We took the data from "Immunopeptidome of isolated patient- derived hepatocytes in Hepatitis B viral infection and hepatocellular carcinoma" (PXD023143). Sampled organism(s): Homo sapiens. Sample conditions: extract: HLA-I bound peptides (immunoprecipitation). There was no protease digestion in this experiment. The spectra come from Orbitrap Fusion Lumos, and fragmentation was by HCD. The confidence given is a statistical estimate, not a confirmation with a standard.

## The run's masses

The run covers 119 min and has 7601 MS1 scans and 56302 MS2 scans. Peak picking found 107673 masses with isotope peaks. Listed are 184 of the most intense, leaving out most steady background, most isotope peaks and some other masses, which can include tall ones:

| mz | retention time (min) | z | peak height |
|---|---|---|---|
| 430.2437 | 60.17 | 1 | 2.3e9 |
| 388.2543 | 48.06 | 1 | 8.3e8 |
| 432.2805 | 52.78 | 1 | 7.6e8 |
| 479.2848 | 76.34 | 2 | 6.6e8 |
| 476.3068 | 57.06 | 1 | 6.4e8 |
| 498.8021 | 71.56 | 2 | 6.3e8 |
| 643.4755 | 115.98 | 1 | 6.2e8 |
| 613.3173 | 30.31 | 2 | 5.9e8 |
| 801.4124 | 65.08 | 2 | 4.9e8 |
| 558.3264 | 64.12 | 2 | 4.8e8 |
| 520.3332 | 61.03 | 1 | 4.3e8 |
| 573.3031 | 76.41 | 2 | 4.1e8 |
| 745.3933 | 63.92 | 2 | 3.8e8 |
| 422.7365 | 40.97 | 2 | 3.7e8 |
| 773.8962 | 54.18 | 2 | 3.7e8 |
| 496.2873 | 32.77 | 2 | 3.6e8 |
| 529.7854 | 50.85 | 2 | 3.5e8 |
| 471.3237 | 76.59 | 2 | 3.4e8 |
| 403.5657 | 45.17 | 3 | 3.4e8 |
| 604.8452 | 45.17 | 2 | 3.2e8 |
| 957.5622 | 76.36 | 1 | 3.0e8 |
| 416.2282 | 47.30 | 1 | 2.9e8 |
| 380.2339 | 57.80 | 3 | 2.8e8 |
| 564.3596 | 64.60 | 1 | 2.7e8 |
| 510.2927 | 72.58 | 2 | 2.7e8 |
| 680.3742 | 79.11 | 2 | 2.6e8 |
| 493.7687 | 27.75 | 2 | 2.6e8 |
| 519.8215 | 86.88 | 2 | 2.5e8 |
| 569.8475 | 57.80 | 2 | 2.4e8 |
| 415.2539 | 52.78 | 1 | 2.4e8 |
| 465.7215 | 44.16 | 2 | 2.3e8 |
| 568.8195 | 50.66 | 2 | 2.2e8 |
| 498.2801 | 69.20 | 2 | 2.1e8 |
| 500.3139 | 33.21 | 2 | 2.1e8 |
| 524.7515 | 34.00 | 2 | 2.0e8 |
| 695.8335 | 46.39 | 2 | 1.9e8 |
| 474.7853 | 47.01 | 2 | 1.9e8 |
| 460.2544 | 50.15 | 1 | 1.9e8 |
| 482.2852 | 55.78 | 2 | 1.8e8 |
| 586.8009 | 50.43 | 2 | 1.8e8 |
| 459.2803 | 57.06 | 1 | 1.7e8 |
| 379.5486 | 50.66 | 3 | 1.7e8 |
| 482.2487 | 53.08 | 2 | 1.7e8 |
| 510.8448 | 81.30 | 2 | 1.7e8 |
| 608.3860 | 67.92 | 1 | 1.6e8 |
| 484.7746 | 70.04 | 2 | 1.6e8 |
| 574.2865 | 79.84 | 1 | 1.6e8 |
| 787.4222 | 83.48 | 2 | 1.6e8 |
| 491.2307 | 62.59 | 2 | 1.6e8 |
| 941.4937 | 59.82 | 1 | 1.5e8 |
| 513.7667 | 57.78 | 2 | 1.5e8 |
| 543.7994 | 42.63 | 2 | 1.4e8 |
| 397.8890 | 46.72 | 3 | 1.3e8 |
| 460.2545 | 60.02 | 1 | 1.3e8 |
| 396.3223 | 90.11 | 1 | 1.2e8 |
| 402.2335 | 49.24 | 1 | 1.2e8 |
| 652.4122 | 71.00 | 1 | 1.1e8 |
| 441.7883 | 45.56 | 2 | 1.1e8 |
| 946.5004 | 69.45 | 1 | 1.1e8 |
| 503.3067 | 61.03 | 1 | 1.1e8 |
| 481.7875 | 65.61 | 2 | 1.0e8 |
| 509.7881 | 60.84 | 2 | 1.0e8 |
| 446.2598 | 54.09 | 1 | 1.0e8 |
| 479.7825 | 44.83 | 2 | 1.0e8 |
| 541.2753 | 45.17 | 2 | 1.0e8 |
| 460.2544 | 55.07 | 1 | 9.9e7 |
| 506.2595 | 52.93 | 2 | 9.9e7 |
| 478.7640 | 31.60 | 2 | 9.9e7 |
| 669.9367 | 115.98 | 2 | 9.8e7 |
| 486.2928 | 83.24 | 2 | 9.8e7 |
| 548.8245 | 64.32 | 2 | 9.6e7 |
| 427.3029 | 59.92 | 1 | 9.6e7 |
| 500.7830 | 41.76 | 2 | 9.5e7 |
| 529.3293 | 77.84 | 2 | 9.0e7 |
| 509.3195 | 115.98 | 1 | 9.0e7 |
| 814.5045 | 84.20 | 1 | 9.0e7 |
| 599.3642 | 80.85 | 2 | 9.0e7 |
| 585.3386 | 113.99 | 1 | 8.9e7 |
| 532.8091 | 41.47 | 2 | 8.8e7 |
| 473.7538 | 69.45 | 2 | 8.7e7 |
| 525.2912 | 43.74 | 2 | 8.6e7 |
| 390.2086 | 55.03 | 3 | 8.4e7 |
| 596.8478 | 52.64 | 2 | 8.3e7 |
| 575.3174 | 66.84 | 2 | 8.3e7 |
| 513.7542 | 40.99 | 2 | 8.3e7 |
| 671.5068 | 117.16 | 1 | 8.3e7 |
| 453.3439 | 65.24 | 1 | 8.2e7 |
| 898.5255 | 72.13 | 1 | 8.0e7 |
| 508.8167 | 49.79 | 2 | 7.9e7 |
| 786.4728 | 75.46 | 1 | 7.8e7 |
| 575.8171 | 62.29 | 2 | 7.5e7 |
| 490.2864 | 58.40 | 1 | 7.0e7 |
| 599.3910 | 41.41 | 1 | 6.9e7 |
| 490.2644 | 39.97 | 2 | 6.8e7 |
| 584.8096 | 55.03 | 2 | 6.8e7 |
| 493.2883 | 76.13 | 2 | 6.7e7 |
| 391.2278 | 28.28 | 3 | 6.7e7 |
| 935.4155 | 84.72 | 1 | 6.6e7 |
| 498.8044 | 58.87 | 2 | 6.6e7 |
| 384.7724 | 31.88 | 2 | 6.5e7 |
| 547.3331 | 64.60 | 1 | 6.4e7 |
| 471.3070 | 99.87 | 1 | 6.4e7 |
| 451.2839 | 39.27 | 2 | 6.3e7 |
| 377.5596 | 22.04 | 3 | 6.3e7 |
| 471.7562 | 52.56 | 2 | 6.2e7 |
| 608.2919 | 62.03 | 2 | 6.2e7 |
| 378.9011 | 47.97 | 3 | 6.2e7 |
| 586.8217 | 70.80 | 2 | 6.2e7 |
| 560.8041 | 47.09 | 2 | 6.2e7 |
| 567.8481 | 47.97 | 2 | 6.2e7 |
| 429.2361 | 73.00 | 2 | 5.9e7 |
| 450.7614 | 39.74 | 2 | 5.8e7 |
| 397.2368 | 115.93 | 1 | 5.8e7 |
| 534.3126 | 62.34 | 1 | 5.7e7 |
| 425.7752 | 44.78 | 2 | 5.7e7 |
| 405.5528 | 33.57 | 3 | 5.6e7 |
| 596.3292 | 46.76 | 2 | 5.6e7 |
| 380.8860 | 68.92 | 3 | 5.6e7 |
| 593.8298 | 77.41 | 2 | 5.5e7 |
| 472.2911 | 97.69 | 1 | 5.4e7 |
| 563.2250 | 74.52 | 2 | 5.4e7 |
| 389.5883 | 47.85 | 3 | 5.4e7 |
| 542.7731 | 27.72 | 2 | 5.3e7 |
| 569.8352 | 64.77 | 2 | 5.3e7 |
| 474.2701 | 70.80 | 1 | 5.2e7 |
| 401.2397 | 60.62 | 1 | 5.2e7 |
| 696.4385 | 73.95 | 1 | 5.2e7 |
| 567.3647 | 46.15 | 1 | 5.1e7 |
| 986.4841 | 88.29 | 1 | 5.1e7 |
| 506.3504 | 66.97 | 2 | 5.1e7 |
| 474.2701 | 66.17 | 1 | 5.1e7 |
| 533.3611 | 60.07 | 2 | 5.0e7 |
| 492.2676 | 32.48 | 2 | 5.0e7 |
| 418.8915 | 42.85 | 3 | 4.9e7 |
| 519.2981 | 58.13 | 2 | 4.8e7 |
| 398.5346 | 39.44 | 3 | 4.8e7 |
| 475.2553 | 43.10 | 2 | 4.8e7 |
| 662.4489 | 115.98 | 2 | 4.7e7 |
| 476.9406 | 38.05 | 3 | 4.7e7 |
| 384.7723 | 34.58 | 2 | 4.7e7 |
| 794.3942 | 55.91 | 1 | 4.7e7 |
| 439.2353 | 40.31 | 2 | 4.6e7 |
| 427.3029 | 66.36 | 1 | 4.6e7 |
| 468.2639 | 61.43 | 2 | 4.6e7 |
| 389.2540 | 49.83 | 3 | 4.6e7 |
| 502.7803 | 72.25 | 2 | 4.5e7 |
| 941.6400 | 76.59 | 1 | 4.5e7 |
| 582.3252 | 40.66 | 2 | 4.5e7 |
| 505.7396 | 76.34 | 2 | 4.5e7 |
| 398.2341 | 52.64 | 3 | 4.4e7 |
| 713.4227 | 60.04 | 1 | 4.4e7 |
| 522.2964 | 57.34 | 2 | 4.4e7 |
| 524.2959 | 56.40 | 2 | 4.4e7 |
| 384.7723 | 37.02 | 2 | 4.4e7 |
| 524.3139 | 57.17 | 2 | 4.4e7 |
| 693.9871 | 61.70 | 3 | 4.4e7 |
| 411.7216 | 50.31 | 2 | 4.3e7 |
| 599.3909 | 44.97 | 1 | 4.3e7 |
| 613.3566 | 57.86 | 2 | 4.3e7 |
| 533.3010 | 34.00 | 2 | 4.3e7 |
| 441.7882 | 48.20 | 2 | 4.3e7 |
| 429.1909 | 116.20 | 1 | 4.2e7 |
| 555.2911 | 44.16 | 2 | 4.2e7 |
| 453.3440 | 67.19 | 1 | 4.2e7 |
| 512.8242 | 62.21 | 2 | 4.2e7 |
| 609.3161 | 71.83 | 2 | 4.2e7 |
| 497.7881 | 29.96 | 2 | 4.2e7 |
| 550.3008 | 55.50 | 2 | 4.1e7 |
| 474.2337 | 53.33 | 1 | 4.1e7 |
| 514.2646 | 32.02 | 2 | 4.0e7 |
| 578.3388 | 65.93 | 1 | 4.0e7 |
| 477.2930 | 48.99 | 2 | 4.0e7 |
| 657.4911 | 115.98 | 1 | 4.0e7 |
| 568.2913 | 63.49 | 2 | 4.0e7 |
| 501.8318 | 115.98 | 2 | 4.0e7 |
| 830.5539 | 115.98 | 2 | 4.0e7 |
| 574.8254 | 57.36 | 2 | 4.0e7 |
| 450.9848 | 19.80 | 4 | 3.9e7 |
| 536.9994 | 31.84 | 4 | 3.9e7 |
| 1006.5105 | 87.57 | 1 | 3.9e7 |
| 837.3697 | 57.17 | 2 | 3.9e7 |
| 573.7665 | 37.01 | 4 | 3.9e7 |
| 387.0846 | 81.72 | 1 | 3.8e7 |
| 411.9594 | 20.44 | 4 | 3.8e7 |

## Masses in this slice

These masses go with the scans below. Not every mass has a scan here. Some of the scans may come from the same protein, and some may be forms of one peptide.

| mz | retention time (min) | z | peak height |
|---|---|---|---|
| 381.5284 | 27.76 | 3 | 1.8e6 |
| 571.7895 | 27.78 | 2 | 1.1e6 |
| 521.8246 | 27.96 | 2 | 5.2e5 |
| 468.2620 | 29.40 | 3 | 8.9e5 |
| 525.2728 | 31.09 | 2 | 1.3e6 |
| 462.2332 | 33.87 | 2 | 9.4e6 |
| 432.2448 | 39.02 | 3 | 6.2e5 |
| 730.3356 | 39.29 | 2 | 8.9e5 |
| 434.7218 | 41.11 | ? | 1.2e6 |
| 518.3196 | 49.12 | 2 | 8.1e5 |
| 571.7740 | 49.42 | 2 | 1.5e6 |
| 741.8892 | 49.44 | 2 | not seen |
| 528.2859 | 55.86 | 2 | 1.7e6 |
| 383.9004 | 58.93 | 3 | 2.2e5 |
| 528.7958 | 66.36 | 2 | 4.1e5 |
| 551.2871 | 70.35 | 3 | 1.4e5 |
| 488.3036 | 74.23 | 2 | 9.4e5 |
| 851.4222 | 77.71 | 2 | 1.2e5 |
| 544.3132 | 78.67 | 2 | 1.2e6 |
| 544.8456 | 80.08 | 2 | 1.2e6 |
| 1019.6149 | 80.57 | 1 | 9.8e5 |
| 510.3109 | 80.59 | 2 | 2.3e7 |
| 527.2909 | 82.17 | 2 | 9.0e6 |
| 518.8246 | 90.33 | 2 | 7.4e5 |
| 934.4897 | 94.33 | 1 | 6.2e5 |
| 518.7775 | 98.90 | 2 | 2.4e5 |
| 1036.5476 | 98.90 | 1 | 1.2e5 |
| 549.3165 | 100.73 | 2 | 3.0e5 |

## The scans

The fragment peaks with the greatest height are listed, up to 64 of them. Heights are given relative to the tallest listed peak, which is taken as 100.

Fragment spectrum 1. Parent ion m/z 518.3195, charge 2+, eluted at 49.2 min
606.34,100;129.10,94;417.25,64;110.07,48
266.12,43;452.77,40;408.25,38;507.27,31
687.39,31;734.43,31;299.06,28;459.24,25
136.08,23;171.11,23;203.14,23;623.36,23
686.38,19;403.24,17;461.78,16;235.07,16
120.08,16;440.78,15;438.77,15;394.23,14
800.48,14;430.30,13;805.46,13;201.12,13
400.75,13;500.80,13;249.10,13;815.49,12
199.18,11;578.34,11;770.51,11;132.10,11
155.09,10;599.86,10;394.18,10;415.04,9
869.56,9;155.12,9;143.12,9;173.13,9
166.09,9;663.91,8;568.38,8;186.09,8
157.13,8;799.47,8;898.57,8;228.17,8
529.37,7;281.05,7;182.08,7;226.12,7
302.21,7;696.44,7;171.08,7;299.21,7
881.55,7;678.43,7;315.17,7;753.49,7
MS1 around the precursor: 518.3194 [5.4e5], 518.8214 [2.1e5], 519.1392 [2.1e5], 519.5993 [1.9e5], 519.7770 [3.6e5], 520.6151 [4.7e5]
Best candidate: HQQLVKVAL, almost certain, 99%
Fragment assignments: 110.07 [immonium H], 132.10 [y1], 143.12 [VA-28 internal], 171.11 [VA internal], 203.14 [y2], 228.17 [VK internal], 249.10 [b2-17], 266.12 [b2], 299.21 [KVA internal], 302.21 [y3], 394.18 [b3], 408.25 [b7-18(2+)], 417.25 [b7(2+)], 430.30 [y4], 452.77 [b8(2+)], 507.27 [b4], 529.37 [y5], 578.34 [a5], 606.34 [b5], 734.43 [b6], 753.49 [y7-17], 770.51 [y7], 815.49 [b7-18], 881.55 [y8-17], 898.57 [y8]

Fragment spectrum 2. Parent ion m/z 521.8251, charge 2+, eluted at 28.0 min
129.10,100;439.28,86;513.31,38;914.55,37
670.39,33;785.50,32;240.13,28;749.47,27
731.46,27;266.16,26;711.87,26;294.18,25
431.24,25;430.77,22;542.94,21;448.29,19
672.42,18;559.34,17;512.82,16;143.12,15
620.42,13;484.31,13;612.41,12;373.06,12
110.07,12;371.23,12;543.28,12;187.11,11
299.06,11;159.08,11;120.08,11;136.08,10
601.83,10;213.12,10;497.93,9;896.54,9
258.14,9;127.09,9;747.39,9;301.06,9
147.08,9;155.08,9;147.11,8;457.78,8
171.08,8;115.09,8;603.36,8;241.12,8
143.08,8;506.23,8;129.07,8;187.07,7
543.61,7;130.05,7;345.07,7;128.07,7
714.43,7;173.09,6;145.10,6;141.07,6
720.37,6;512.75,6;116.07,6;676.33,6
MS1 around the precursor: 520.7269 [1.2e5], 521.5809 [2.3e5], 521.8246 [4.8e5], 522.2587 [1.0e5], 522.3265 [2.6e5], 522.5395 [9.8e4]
Best candidate: KELLKHKF, almost certain, 99%
Fragment assignments: 110.07 [immonium H], 120.08 [immonium F], 240.13 [b2-18], 241.12 [b2-17], 258.14 [b2], 266.16 [KH internal], 294.18 [y2], 371.23 [b3], 430.77 [b7-17(2+)], 431.24 [y3], 439.28 [b7(2+)], 457.78 [y7(2+)], 484.31 [b4], 512.82 [precursor-18(2+)], 513.31 [precursor-17(2+)], 559.34 [y4], 612.41 [b5], 672.42 [y5], 731.46 [b6-18], 749.47 [b6], 785.50 [y6], 896.54 [y7-18], 914.55 [y7]

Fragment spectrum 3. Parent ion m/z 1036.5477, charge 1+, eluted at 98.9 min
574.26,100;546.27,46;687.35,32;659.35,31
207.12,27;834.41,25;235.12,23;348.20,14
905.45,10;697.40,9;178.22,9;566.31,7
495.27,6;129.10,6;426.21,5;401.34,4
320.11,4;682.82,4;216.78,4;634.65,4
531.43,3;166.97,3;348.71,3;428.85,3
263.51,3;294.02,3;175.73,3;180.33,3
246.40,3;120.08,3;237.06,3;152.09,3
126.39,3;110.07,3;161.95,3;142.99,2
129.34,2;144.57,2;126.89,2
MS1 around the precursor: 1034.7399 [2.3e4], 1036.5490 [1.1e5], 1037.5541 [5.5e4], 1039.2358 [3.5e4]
Best candidate: (-17.03)-QDIPHIFAL, almost certain, 98%
Fragment assignments: 110.07 [immonium H], 120.08 [immonium F], 207.12 [PH-28 internal], 235.12 [PH internal], 348.20 [IPH internal], 495.27 [PHIF internal], 546.27 [a5], 566.31 [PHIFA internal], 574.26 [b5], 659.35 [a6], 687.35 [b6], 697.40 [y6], 834.41 [b7], 905.45 [b8]

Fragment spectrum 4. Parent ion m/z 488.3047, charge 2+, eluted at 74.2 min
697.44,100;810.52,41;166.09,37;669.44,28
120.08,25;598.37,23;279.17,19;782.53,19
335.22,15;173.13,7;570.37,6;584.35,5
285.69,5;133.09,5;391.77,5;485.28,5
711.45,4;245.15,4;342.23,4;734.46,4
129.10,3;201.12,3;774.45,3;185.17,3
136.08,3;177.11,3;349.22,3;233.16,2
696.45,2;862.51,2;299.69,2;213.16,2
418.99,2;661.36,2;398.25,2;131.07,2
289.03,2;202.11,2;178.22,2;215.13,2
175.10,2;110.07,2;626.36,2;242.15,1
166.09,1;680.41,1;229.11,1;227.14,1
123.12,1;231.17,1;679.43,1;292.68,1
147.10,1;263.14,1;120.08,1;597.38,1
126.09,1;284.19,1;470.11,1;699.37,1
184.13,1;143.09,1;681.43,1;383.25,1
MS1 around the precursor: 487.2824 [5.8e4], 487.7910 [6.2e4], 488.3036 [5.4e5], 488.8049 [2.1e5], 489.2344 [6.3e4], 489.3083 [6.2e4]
Best candidate: LQRSLVLF, almost certain, 98%
Fragment assignments: 120.08 [immonium F], 166.09 [y1], 173.13 [SL-28 internal], 185.17 [LV-28 internal], 201.12 [SL internal], 213.16 [LV internal], 242.15 [b2], 279.17 [y2], 299.69 [b5(2+)], 349.22 [b6(2+)], 398.25 [b3], 485.28 [b4], 570.37 [a5], 598.37 [b5], 669.44 [a6], 679.43 [b6-18], 680.41 [b6-17], 697.44 [b6], 734.46 [y6], 782.53 [a7], 810.52 [b7], 862.51 [y7]

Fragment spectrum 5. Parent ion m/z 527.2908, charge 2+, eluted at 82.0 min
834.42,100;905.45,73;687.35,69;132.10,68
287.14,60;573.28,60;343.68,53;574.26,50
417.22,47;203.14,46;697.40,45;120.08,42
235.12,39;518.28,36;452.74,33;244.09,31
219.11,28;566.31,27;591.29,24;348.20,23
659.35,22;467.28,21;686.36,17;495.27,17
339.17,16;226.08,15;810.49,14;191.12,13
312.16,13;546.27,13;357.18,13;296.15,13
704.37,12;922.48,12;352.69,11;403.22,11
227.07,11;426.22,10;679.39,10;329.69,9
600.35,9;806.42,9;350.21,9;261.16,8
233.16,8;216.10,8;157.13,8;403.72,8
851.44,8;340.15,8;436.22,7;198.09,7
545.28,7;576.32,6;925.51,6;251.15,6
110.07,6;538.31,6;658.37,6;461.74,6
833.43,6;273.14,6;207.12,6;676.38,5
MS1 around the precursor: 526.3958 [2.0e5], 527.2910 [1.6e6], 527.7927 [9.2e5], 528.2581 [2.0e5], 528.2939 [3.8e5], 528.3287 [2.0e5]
Relative to scan 3, the neutral mass is about 17.03 Da heavier. Recurring here: scan 3's y6. Shifted by that mass: scan 3's b5 to 591.29, b6 to 704.37, b7 to 851.44, b8 to 922.48.
Best candidate: QDIPHIFAL, almost certain, 99%
Fragment assignments: 110.07 [immonium H], 120.08 [immonium F], 132.10 [y1], 191.12 [FA-28 internal], 203.14 [y2], 207.12 [PH-28 internal], 216.10 [a2], 219.11 [FA internal], 226.08 [b2-18], 227.07 [b2-17], 233.16 [IF-28 internal], 235.12 [PH internal], 244.09 [b2], 251.15 [HI internal], 261.16 [IF internal], 287.14 [b5-18(2+)], 296.15 [b5(2+)], 339.17 [b3-18], 340.15 [b3-17], 343.68 [b6-18(2+)], 348.20 [IPH internal], 350.21 [y3], 352.69 [b6(2+)], 357.18 [b3], 417.22 [b7-18(2+)], 436.22 [b4-18], 452.74 [b8-18(2+)], 461.74 [b8(2+)], 495.27 [PHIF internal], 518.28 [precursor-18(2+)], 566.31 [PHIFA internal], 573.28 [b5-18], 574.26 [b5-17], 591.29 [b5], 600.35 [y5], 676.38 [a6], 686.36 [b6-18], 687.35 [b6-17], 697.40 [y6], 704.37 [b6], 810.49 [y7], 833.43 [b7-18], 834.42 [b7-17], 851.44 [b7], 905.45 [b8-17], 922.48 [b8], 925.51 [y8]

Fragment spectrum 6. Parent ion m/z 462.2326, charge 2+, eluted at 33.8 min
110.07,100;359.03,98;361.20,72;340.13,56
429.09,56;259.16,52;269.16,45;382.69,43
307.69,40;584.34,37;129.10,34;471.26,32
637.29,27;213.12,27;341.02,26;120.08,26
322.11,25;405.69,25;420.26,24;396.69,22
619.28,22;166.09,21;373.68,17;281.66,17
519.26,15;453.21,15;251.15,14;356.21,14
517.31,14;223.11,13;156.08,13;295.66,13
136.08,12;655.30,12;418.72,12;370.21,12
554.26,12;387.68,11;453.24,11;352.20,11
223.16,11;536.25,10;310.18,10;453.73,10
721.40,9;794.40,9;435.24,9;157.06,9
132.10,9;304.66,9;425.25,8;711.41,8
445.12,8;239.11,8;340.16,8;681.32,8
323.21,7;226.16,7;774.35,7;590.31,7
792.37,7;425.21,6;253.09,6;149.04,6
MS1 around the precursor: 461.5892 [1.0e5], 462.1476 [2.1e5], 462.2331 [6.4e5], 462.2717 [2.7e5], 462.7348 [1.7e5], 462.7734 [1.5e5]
Best candidate: SDHLTTHI, almost certain, 99%
Fragment assignments: 110.07 [immonium H], 132.10 [y1], 239.11 [TH internal], 251.15 [y2-18], 253.09 [DH internal], 269.16 [y2], 322.11 [b3-18], 340.13 [b3], 340.16 [TTH internal], 352.20 [y3-18], 361.20 [y6(2+)], 370.21 [y3], 387.68 [b7-18(2+)], 396.69 [b7(2+)], 418.72 [y7(2+)], 425.21 [a4], 453.21 [b4], 453.24 [y4-18], 471.26 [y4], 536.25 [b5-18], 554.26 [b5], 584.34 [y5], 637.29 [b6-18], 655.30 [b6], 721.40 [y6], 774.35 [b7-18], 792.37 [b7]

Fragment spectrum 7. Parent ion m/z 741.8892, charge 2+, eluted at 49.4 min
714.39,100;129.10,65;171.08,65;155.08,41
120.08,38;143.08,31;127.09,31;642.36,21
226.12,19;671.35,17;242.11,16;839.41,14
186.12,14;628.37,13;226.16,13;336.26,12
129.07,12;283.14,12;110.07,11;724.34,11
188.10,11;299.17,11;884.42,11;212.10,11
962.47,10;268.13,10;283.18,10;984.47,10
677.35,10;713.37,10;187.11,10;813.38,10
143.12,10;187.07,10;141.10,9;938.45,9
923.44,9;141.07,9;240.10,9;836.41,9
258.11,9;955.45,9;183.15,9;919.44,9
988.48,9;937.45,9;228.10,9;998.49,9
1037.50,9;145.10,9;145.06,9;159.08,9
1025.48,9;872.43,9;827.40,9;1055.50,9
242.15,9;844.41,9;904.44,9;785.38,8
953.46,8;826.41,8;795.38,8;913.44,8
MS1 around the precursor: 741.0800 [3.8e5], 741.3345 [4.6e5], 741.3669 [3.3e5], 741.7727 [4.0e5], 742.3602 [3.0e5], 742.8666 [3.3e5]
Best candidate: unknown

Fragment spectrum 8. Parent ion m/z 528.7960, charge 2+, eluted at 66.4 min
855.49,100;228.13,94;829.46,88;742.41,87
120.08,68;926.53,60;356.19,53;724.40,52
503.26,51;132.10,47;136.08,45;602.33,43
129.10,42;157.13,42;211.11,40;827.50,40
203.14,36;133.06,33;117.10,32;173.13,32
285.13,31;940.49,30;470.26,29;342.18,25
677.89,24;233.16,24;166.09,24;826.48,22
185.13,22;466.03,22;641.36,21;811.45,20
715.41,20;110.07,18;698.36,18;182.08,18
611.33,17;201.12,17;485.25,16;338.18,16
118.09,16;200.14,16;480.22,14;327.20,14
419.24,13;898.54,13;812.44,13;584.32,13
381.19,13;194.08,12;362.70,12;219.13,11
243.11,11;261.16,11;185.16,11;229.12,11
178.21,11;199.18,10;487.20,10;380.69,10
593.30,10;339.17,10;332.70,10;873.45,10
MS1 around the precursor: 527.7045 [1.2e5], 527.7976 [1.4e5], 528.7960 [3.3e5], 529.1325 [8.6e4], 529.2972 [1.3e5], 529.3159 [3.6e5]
Best candidate: VQNLVFHSL, almost certain, 99%
Fragment assignments: 110.07 [immonium H], 120.08 [immonium F], 132.10 [y1], 200.14 [a2], 201.12 [y2-18], 211.11 [b2-17], 219.13 [y2], 228.13 [b2], 243.11 [QN internal], 285.13 [FH internal], 327.20 [NLV internal], 338.18 [y3-18], 342.18 [b3], 356.19 [y3], 470.26 [y8-18(2+)], 485.25 [y4-18], 503.26 [y4], 584.32 [y5-18], 602.33 [y5], 715.41 [y6], 811.45 [y7-18], 812.44 [y7-17], 829.46 [y7], 940.49 [y8-17]

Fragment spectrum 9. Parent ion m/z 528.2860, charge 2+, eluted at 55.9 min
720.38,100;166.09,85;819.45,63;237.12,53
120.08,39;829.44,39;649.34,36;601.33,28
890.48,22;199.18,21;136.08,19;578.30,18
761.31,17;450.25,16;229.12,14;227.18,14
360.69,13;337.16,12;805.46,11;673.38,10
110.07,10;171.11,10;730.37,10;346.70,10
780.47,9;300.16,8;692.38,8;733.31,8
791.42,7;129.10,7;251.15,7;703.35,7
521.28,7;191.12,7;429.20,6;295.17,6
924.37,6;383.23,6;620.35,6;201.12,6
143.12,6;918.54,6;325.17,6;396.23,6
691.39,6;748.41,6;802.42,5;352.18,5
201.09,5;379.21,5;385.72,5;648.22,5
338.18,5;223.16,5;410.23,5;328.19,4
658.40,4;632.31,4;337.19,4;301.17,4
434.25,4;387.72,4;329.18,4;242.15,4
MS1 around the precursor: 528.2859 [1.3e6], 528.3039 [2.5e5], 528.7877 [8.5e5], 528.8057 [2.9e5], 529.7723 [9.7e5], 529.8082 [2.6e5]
Best candidate: AQHLQAAVAF, almost certain, 99%
Fragment assignments: 110.07 [immonium H], 120.08 [immonium F], 143.12 [AV-28 internal], 166.09 [y1], 171.11 [AV internal], 223.16 [HL-28 internal], 237.12 [y2], 242.15 [LQ internal], 251.15 [HL internal], 325.17 [b6(2+)], 337.16 [b3], 352.18 [b7-17(2+)], 360.69 [b7(2+)], 379.21 [QHL internal], 410.23 [b8(2+)], 450.25 [b4], 578.30 [b5], 632.31 [b6-17], 649.34 [b6], 692.38 [a7], 703.35 [b7-17], 720.38 [b7], 802.42 [b8-17], 819.45 [b8], 890.48 [b9]

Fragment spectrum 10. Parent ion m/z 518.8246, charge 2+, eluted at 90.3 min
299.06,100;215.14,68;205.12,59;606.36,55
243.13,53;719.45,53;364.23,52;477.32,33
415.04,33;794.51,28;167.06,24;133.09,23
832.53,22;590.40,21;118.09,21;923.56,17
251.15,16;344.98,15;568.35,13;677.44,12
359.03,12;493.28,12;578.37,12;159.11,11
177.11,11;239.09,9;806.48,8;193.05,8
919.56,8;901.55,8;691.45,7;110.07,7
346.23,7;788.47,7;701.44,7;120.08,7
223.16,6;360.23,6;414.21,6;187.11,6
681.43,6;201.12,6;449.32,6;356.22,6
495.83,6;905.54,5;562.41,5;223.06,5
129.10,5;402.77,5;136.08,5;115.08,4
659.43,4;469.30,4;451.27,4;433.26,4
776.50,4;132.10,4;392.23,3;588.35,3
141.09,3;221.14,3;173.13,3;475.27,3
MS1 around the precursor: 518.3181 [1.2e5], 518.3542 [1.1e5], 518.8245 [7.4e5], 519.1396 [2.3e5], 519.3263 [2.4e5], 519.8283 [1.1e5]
Best candidate: LELLHILSV, almost certain, 99%
Fragment assignments: 110.07 [immonium H], 118.09 [y1], 173.13 [LS-28 internal], 187.11 [y2-18], 201.12 [LS internal], 205.12 [y2], 215.14 [a2], 223.16 [LH-28 internal], 243.13 [b2], 251.15 [LH internal], 356.22 [b3], 360.23 [b6(2+)], 364.23 [LLH internal], 451.27 [HILS internal], 469.30 [b4], 477.32 [LLHI internal], 493.28 [ELLH internal], 568.35 [y5], 578.37 [a5], 588.35 [b5-18], 606.36 [b5], 681.43 [y6], 691.45 [a6], 701.44 [b6-18], 719.45 [b6], 776.50 [y7-18], 794.51 [y7], 832.53 [b7], 901.55 [b8-18], 905.54 [y8-18], 919.56 [b8], 923.56 [y8]

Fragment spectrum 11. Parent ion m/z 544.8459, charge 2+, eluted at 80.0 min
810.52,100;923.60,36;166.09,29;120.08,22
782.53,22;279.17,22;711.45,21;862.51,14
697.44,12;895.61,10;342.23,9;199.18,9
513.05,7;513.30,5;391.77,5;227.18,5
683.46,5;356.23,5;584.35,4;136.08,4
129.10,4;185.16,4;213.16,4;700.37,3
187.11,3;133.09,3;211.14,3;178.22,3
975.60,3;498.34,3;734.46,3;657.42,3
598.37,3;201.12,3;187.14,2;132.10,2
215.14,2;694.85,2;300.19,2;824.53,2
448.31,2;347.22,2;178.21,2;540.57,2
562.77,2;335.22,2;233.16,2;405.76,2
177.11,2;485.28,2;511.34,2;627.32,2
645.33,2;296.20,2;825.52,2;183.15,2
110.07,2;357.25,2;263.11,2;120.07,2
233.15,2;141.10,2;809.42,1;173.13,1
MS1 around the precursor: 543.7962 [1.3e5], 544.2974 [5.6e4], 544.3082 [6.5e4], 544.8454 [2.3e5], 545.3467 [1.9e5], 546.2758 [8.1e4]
Relative to scan 4, this peptide measures about 113.08 Da heavier. Recurring here: scan 4's y1, y2, y6 and y7. Moved by the same mass, divided by the ion's charge: scan 4's b3 to 511.34 (b4 here), b4 to 598.37 (b5 here), b5 to 711.45 (b6 here), b5(2+) to 356.23 (b6(2+) here), b6 to 810.52 (b7 here).
Best candidate: LLQRSLVLF, almost certain, 99%
Fragment assignments: 120.08 [immonium F], 166.09 [y1], 173.13 [SL-28 internal], 185.16 [LV-28 internal], 199.18 [a2], 201.12 [SL internal], 213.16 [LV internal], 227.18 [b2], 279.17 [y2], 300.19 [SLV internal], 347.22 [b6-18(2+)], 356.23 [b6(2+)], 405.76 [b7(2+)], 485.28 [LQRS internal], 511.34 [b4], 598.37 [b5], 683.46 [a6], 711.45 [b6], 734.46 [y6], 782.53 [a7], 810.52 [b7], 862.51 [y7], 895.61 [a8], 923.60 [b8], 975.60 [y8]

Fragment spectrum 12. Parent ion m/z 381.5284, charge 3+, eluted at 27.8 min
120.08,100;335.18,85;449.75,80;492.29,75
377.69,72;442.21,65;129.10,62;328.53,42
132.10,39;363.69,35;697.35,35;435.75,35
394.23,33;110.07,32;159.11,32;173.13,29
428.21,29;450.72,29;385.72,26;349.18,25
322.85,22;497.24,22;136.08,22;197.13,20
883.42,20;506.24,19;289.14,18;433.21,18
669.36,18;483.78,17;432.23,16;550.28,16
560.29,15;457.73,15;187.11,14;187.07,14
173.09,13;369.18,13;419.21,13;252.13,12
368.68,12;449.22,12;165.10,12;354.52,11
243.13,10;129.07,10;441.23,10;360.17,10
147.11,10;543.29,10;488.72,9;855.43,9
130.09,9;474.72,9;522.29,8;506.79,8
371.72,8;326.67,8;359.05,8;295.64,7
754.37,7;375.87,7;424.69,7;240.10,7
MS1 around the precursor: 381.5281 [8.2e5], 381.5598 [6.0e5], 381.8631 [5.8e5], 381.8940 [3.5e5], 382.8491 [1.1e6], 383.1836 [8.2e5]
Best candidate: FQRQHGEQL, almost certain, 99%
Fragment assignments: 110.07 [immonium H], 120.08 [immonium F], 132.10 [y1], 243.13 [y2-17], 349.18 [b5(2+)], 368.68 [b6-18(2+)], 369.18 [b6-17(2+)], 377.69 [b6(2+)], 428.21 [y4-18], 432.23 [b3], 433.21 [b7-18(2+)], 442.21 [b7(2+)], 497.24 [b8-18(2+)], 506.24 [b8(2+)], 550.28 [QRQH internal], 560.29 [b4], 669.36 [a5], 697.35 [b5], 754.37 [b6], 855.43 [a7], 883.42 [b7]

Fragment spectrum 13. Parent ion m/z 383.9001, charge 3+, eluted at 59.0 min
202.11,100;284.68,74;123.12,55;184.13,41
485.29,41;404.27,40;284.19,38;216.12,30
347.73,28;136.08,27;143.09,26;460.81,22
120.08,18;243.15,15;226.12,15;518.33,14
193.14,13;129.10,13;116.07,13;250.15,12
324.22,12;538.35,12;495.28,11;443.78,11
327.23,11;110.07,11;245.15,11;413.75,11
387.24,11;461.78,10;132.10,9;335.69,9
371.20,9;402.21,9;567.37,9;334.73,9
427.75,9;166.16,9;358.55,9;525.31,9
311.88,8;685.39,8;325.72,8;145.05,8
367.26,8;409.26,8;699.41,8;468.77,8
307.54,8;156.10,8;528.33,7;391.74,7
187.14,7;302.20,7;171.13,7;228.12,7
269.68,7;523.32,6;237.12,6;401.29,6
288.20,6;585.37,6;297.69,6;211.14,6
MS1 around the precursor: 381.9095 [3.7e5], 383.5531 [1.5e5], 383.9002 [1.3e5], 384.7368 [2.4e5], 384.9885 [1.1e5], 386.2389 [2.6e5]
Best candidate: NDLLRHLRL, almost certain, 99%
Fragment assignments: 110.07 [immonium H], 132.10 [y1], 269.68 [y4(2+)], 288.20 [y2], 307.54 [y7(3+)], 347.73 [y5(2+)], 401.29 [y3], 404.27 [y6(2+)], 460.81 [y7(2+)], 518.33 [y8(2+)], 538.35 [y4]

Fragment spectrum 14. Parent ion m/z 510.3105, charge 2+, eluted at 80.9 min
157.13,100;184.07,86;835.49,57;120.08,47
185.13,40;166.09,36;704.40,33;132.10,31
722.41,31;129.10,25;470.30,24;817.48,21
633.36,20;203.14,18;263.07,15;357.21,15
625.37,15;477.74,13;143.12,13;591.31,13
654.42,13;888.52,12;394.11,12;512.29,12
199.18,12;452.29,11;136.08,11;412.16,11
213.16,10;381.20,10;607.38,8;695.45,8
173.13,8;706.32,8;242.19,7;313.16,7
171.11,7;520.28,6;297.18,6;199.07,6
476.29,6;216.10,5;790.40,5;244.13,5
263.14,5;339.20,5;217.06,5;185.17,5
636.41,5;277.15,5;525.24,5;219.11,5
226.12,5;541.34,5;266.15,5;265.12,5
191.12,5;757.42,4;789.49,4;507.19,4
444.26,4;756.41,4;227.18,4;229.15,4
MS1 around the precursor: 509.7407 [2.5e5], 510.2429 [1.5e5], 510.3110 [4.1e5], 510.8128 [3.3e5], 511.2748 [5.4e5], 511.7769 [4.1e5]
Best candidate: ALLDKLYAL, almost certain, 99%
Fragment assignments: 132.10 [y1], 136.08 [immonium Y], 157.13 [a2], 185.13 [b2], 199.18 [LL-28 internal], 203.14 [y2], 227.18 [LL internal], 242.19 [KL internal], 244.13 [DK internal], 277.15 [LY internal], 357.21 [LDK internal], 470.30 [LLDK internal], 476.29 [KLYA internal], 520.28 [DKLY internal], 541.34 [b5], 607.38 [y5], 636.41 [b6-18], 654.42 [b6], 704.40 [y6-18], 722.41 [y6], 789.49 [a7], 817.48 [b7], 835.49 [y7], 888.52 [b8]

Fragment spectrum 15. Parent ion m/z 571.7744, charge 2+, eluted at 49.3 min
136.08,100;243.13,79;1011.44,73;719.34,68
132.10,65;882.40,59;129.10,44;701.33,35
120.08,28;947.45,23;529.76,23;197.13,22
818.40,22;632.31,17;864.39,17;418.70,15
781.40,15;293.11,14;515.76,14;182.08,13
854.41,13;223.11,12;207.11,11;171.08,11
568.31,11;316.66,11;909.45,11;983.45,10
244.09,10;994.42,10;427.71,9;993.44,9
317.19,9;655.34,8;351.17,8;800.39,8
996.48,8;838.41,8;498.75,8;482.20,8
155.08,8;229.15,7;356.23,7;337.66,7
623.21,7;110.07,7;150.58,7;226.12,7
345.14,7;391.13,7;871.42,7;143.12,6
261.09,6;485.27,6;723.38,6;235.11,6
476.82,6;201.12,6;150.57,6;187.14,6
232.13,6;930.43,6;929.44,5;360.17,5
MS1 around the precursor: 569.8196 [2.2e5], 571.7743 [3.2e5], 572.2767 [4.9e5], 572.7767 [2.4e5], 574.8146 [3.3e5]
Best candidate: KLNEM(+15.99)SYEL, almost certain, 99%
Fragment assignments: 132.10 [y1], 136.08 [immonium Y], 243.13 [y2-18], 244.09 [NE internal], 293.11 [YE internal], 316.66 [b5(2+)], 351.17 [b6-18(2+)], 356.23 [b3], 360.17 [b6(2+)], 391.13 [NEM(+15.99) internal], 485.27 [b4], 568.31 [b5-64], 632.31 [b5], 655.34 [b6-64], 701.33 [b6-18], 719.34 [b6], 818.40 [b7-64], 854.41 [a7], 864.39 [b7-18], 882.40 [b7], 947.45 [b8-64], 983.45 [a8], 993.44 [b8-18], 994.42 [b8-17], 1011.44 [b8]

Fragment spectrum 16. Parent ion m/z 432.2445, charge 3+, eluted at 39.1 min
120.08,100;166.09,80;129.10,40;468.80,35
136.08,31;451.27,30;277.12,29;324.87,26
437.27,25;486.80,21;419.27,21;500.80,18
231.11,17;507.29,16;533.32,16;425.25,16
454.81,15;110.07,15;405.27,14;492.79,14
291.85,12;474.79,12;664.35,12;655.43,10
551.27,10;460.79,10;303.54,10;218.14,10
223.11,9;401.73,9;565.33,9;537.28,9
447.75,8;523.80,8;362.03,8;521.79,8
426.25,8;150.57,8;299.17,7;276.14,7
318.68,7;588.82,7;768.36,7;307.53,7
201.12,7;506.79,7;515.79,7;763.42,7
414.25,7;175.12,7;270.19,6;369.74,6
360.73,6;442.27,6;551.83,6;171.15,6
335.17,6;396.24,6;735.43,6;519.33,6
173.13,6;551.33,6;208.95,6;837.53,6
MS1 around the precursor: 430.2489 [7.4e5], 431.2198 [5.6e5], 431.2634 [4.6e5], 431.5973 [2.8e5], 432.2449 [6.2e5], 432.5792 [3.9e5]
Best candidate: RLKEKM(+15.99)VVEF, almost certain, 99%
Fragment assignments: 120.08 [immonium F], 166.09 [y1], 270.19 [b2], 277.12 [y2-18], 401.73 [b6(2+)], 442.27 [b7-18(2+)], 451.27 [b7(2+)], 500.80 [b8(2+)], 565.33 [b9(2+)], 655.43 [b5], 837.53 [b7-64]

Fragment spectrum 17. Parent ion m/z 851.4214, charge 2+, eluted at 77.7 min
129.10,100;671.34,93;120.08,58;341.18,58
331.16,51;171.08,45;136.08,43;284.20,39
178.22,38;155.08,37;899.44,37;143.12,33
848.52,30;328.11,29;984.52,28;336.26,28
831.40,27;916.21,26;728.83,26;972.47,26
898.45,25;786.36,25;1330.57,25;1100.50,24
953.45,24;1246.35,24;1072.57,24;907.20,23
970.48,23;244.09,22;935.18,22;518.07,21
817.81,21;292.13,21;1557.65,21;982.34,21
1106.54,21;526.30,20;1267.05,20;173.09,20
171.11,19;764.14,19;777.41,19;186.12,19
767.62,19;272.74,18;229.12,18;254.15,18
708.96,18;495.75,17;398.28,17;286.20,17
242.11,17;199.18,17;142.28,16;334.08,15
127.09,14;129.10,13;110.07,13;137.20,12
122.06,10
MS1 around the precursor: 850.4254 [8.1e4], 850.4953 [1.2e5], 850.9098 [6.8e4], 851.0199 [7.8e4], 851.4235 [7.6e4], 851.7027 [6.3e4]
Best candidate: GLLDADFALDPDKPTN, highly likely, 90%
Fragment assignments: 120.08 [immonium F], 143.12 [a2], 171.11 [b2], 284.20 [b3], 328.11 [DPD internal], 331.16 [y3], 341.18 [PDK internal], 671.34 [y6], 786.36 [y7], 899.44 [y8], 953.45 [y9-17], 970.48 [y9]

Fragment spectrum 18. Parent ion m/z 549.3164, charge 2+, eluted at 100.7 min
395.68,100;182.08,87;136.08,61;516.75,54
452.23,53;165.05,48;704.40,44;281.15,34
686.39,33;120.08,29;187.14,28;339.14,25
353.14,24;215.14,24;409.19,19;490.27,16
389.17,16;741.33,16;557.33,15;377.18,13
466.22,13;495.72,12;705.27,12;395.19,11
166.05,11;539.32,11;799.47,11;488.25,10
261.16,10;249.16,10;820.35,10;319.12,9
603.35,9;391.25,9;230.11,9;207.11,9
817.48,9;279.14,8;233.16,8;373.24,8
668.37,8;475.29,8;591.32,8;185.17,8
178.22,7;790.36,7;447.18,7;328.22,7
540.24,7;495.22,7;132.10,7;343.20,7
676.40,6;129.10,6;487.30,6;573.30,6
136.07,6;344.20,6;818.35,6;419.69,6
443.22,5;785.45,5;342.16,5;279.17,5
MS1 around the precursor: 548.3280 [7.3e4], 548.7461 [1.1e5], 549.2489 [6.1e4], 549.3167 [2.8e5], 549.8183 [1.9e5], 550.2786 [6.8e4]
Best candidate: TLITQFLVY, almost certain, 99%
Fragment assignments: 120.08 [immonium F], 136.08 [immonium Y], 182.08 [y1], 187.14 [a2], 215.14 [b2], 281.15 [y2], 328.22 [b3], 343.20 [ITQ internal], 377.18 [TQF internal], 490.27 [ITQF internal], 539.32 [b5-18], 557.33 [b5], 676.40 [a6], 686.39 [b6-18], 704.40 [b6], 799.47 [b7-18], 817.48 [b7]

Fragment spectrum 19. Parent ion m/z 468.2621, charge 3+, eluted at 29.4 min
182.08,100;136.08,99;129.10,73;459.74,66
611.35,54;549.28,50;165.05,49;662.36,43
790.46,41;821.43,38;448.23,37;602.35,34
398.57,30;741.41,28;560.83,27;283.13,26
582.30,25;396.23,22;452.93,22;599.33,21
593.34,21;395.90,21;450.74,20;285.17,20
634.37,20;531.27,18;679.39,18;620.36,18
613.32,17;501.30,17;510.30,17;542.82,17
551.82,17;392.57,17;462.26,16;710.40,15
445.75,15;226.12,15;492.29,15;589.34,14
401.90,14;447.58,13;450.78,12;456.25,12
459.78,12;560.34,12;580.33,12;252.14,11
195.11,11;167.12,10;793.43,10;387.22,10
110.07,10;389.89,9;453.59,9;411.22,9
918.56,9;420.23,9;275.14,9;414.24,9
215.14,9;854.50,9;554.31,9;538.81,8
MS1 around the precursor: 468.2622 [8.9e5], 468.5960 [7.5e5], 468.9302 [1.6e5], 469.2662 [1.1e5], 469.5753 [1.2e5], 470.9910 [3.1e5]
Best candidate: RQYTLKKTTTY, almost certain, 99%
Fragment assignments: 136.08 [immonium Y], 182.08 [y1], 215.14 [TL internal], 275.14 [b4(2+)], 283.13 [y2], 285.17 [b2], 387.22 [b6-17(2+)], 420.23 [a3], 448.23 [b3], 450.78 [b7-18(2+)], 459.78 [b7(2+)], 462.26 [precursor-18(3+)], 501.30 [b8-18(2+)], 510.30 [b8(2+)], 531.27 [b4-18], 549.28 [b4], 551.82 [b9-18(2+)], 560.83 [b9(2+)], 602.35 [b10-18(2+)], 611.35 [b10(2+)], 613.32 [y5], 634.37 [a5], 662.36 [b5], 741.41 [y6], 790.46 [b6], 854.50 [y7], 918.56 [b7]

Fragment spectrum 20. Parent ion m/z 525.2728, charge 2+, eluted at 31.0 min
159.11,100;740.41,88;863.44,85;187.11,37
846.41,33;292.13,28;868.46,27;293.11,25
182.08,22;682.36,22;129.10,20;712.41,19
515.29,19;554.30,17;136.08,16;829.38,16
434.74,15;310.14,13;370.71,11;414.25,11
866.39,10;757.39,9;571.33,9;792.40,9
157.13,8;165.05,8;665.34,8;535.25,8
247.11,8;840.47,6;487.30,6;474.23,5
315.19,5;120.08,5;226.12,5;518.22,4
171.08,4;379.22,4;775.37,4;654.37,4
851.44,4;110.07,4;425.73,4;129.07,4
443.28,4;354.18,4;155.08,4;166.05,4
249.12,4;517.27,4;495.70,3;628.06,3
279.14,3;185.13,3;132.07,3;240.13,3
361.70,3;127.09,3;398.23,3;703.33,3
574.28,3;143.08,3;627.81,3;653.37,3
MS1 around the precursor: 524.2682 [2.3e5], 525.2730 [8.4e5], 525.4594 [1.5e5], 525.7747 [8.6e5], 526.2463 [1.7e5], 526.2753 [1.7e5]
Best candidate: SVARTPQQY, almost certain, 99%
Fragment assignments: 136.08 [immonium Y], 159.11 [a2], 182.08 [y1], 187.11 [b2], 226.12 [PQ internal], 240.13 [b3-18], 292.13 [y2-18], 293.11 [y2-17], 310.14 [y2], 354.18 [PQQ internal], 361.70 [b7-18(2+)], 370.71 [b7(2+)], 414.25 [b4], 425.73 [b8-18(2+)], 434.74 [b8(2+)], 487.30 [a5], 515.29 [b5], 518.22 [y4-17], 535.25 [y4], 712.41 [a7], 740.41 [b7], 775.37 [y6-17], 792.40 [y6], 840.47 [a8], 846.41 [y7-17], 851.44 [b8-17], 863.44 [y7], 868.46 [b8]

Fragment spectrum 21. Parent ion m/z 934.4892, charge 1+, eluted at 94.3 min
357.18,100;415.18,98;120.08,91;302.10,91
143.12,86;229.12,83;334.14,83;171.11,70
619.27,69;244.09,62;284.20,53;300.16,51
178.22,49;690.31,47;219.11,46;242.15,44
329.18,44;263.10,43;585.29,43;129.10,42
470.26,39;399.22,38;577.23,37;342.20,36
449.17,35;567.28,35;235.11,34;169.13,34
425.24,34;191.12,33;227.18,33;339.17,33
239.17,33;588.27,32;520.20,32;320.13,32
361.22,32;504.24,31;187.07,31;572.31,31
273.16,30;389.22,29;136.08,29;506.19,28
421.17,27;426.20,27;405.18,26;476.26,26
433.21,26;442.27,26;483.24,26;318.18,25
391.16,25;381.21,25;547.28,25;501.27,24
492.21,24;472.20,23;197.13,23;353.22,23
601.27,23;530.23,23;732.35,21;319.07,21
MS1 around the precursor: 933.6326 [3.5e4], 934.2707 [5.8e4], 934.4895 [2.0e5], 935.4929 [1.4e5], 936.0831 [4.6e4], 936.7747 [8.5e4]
Best candidate: GLLDADFAL, highly likely, 90%
Fragment assignments: 120.08 [immonium F], 143.12 [a2], 171.11 [b2], 284.20 [b3], 381.21 [b4-18], 399.22 [b4], 442.27 [a5], 470.26 [b5], 567.28 [b6-18], 585.29 [b6], 732.35 [b7]

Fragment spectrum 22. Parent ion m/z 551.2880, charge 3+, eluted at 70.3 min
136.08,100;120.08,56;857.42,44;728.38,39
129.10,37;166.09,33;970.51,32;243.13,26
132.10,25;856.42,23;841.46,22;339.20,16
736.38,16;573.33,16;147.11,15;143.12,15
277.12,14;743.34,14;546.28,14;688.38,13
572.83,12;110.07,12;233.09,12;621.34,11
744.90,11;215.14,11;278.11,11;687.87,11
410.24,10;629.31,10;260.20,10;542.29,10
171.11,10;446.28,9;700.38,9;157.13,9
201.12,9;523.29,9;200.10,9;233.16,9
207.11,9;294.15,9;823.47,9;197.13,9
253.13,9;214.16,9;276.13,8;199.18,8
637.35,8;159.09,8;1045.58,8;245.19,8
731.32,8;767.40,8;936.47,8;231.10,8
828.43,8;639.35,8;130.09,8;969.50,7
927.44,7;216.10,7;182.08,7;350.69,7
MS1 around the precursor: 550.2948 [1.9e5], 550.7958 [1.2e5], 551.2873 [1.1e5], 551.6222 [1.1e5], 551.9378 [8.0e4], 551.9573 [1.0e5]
Best candidate: YNTEVGDKWIWLK, almost certain, 99%
Fragment assignments: 129.10 [y1-18], 130.09 [y1-17], 136.08 [immonium Y], 147.11 [y1], 159.09 [immonium W], 260.20 [y2], 278.11 [b2], 446.28 [y3], 523.29 [y8(2+)], 572.83 [y9(2+)], 573.33 [y9(2+) isotope], 637.35 [y10(2+)], 687.87 [y11(2+)], 688.38 [y11(2+) isotope], 736.38 [y12-17(2+)], 744.90 [y12(2+)], 1045.58 [y8]

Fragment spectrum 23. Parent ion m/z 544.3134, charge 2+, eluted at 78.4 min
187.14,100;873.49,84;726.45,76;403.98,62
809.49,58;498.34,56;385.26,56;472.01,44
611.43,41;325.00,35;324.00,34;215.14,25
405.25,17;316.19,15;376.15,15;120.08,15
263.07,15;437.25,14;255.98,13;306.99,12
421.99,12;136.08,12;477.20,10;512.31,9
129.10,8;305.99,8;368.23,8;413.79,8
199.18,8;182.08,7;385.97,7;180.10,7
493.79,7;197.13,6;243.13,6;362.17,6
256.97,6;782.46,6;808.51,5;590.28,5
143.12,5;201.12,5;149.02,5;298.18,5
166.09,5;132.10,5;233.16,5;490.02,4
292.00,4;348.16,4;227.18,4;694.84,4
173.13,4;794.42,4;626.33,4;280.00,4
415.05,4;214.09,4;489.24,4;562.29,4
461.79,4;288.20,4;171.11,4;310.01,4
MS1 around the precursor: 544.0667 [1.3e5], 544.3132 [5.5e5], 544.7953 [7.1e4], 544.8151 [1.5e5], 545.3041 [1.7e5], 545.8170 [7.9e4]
Best candidate: TLM(+15.99)DILPRI, almost certain, 99%
Fragment assignments: 132.10 [y1], 187.14 [a2], 197.13 [b2-18], 199.18 [IL-28 internal], 215.14 [b2], 227.18 [IL internal], 263.07 [M(+15.99)D internal], 288.20 [y2], 298.18 [b3-64], 362.17 [b3], 368.23 [y3-17], 376.15 [LM(+15.99)D internal], 385.26 [y3], 405.25 [y7-64(2+)], 437.25 [y7(2+)], 461.79 [y8-64(2+)], 477.20 [b4], 489.24 [LM(+15.99)DI internal], 493.79 [y8(2+)], 498.34 [y4], 512.31 [precursor-64(2+)], 562.29 [a5], 590.28 [b5], 611.43 [y5], 726.45 [y6], 809.49 [y7-64], 873.49 [y7]

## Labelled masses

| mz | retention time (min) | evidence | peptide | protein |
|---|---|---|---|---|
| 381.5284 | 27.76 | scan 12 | FQRQHGEQL | PUM1 |
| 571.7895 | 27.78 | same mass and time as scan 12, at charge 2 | FQRQHGEQL | PUM1 |
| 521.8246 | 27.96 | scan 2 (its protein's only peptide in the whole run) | KELLKHKF | STK25 (or a close relative) (rests on one peptide) |
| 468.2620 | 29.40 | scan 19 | RQYTLKKTTTY | JUP |
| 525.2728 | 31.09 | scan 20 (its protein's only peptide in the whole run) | SVARTPQQY | ART4 (rests on one peptide) |
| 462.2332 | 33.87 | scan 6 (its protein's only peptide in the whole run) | SDHLTTHI | EGR2 (or a close relative) (rests on one peptide) |
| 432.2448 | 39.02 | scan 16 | RLKEKM(+15.99)VVEF | ATP6V0D1 |
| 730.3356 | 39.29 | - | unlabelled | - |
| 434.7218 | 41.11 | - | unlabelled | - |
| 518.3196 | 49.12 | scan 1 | HQQLVKVAL | PDE4DIP |
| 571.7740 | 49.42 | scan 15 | KLNEM(+15.99)SYEL | PDE4DIP |
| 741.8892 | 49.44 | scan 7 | unlabelled | - |
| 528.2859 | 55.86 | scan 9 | AQHLQAAVAF | IMP3 |
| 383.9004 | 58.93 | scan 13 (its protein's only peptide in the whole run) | NDLLRHLRL | KDM5B (rests on one peptide) |
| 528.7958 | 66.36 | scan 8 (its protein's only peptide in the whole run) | VQNLVFHSL | ELP2 (rests on one peptide) |
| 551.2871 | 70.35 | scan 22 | YNTEVGDKWIWLK | NDUFA10 |
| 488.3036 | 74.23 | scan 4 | LQRSLVLF | INSIG1 |
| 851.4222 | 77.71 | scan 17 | GLLDADFALDPDKPTN | LRP1 |
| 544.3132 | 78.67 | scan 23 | TLM(+15.99)DILPRI | WDR81 |
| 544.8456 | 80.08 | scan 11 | LLQRSLVLF | INSIG1 |
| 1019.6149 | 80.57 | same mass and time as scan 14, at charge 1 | ALLDKLYAL | IMP3 |
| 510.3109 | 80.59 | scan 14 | ALLDKLYAL | IMP3 |
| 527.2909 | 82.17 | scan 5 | QDIPHIFAL | LRP1 |
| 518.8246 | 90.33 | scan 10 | LELLHILSV | BRAT1 |
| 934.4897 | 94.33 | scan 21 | GLLDADFAL | LRP1 |
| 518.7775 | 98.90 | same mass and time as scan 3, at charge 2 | (-17.03)-QDIPHIFAL | LRP1 |
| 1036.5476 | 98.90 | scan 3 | (-17.03)-QDIPHIFAL | LRP1 |
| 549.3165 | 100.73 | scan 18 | TLITQFLVY | INSIG1 |

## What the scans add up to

- Scans 1 and 15: 2 peptides of Myomegalin (PDE4DIP, Q5VU43). These scans cover residues 261-269 and 966-974 of its 2346 residues.
- Scans 3, 5, 17 and 21: 3 peptides of Prolow-density lipoprotein receptor-related protein 1 (LRP1, Q07954). These scans cover residues 3229-3237 and 4486-4501 of its 4544 residues.
- Scans 4, 11 and 18: 3 peptides of Insulin-induced gene 1 protein (INSIG1, O15503). These scans cover residues 84-92 and 222-230 of its 277 residues.
- Scans 9 and 14: 2 peptides of U3 small nucleolar ribonucleoprotein protein IMP3 (IMP3, Q9NV31). These scans cover residues 78-86 and 121-130 of its 184 residues.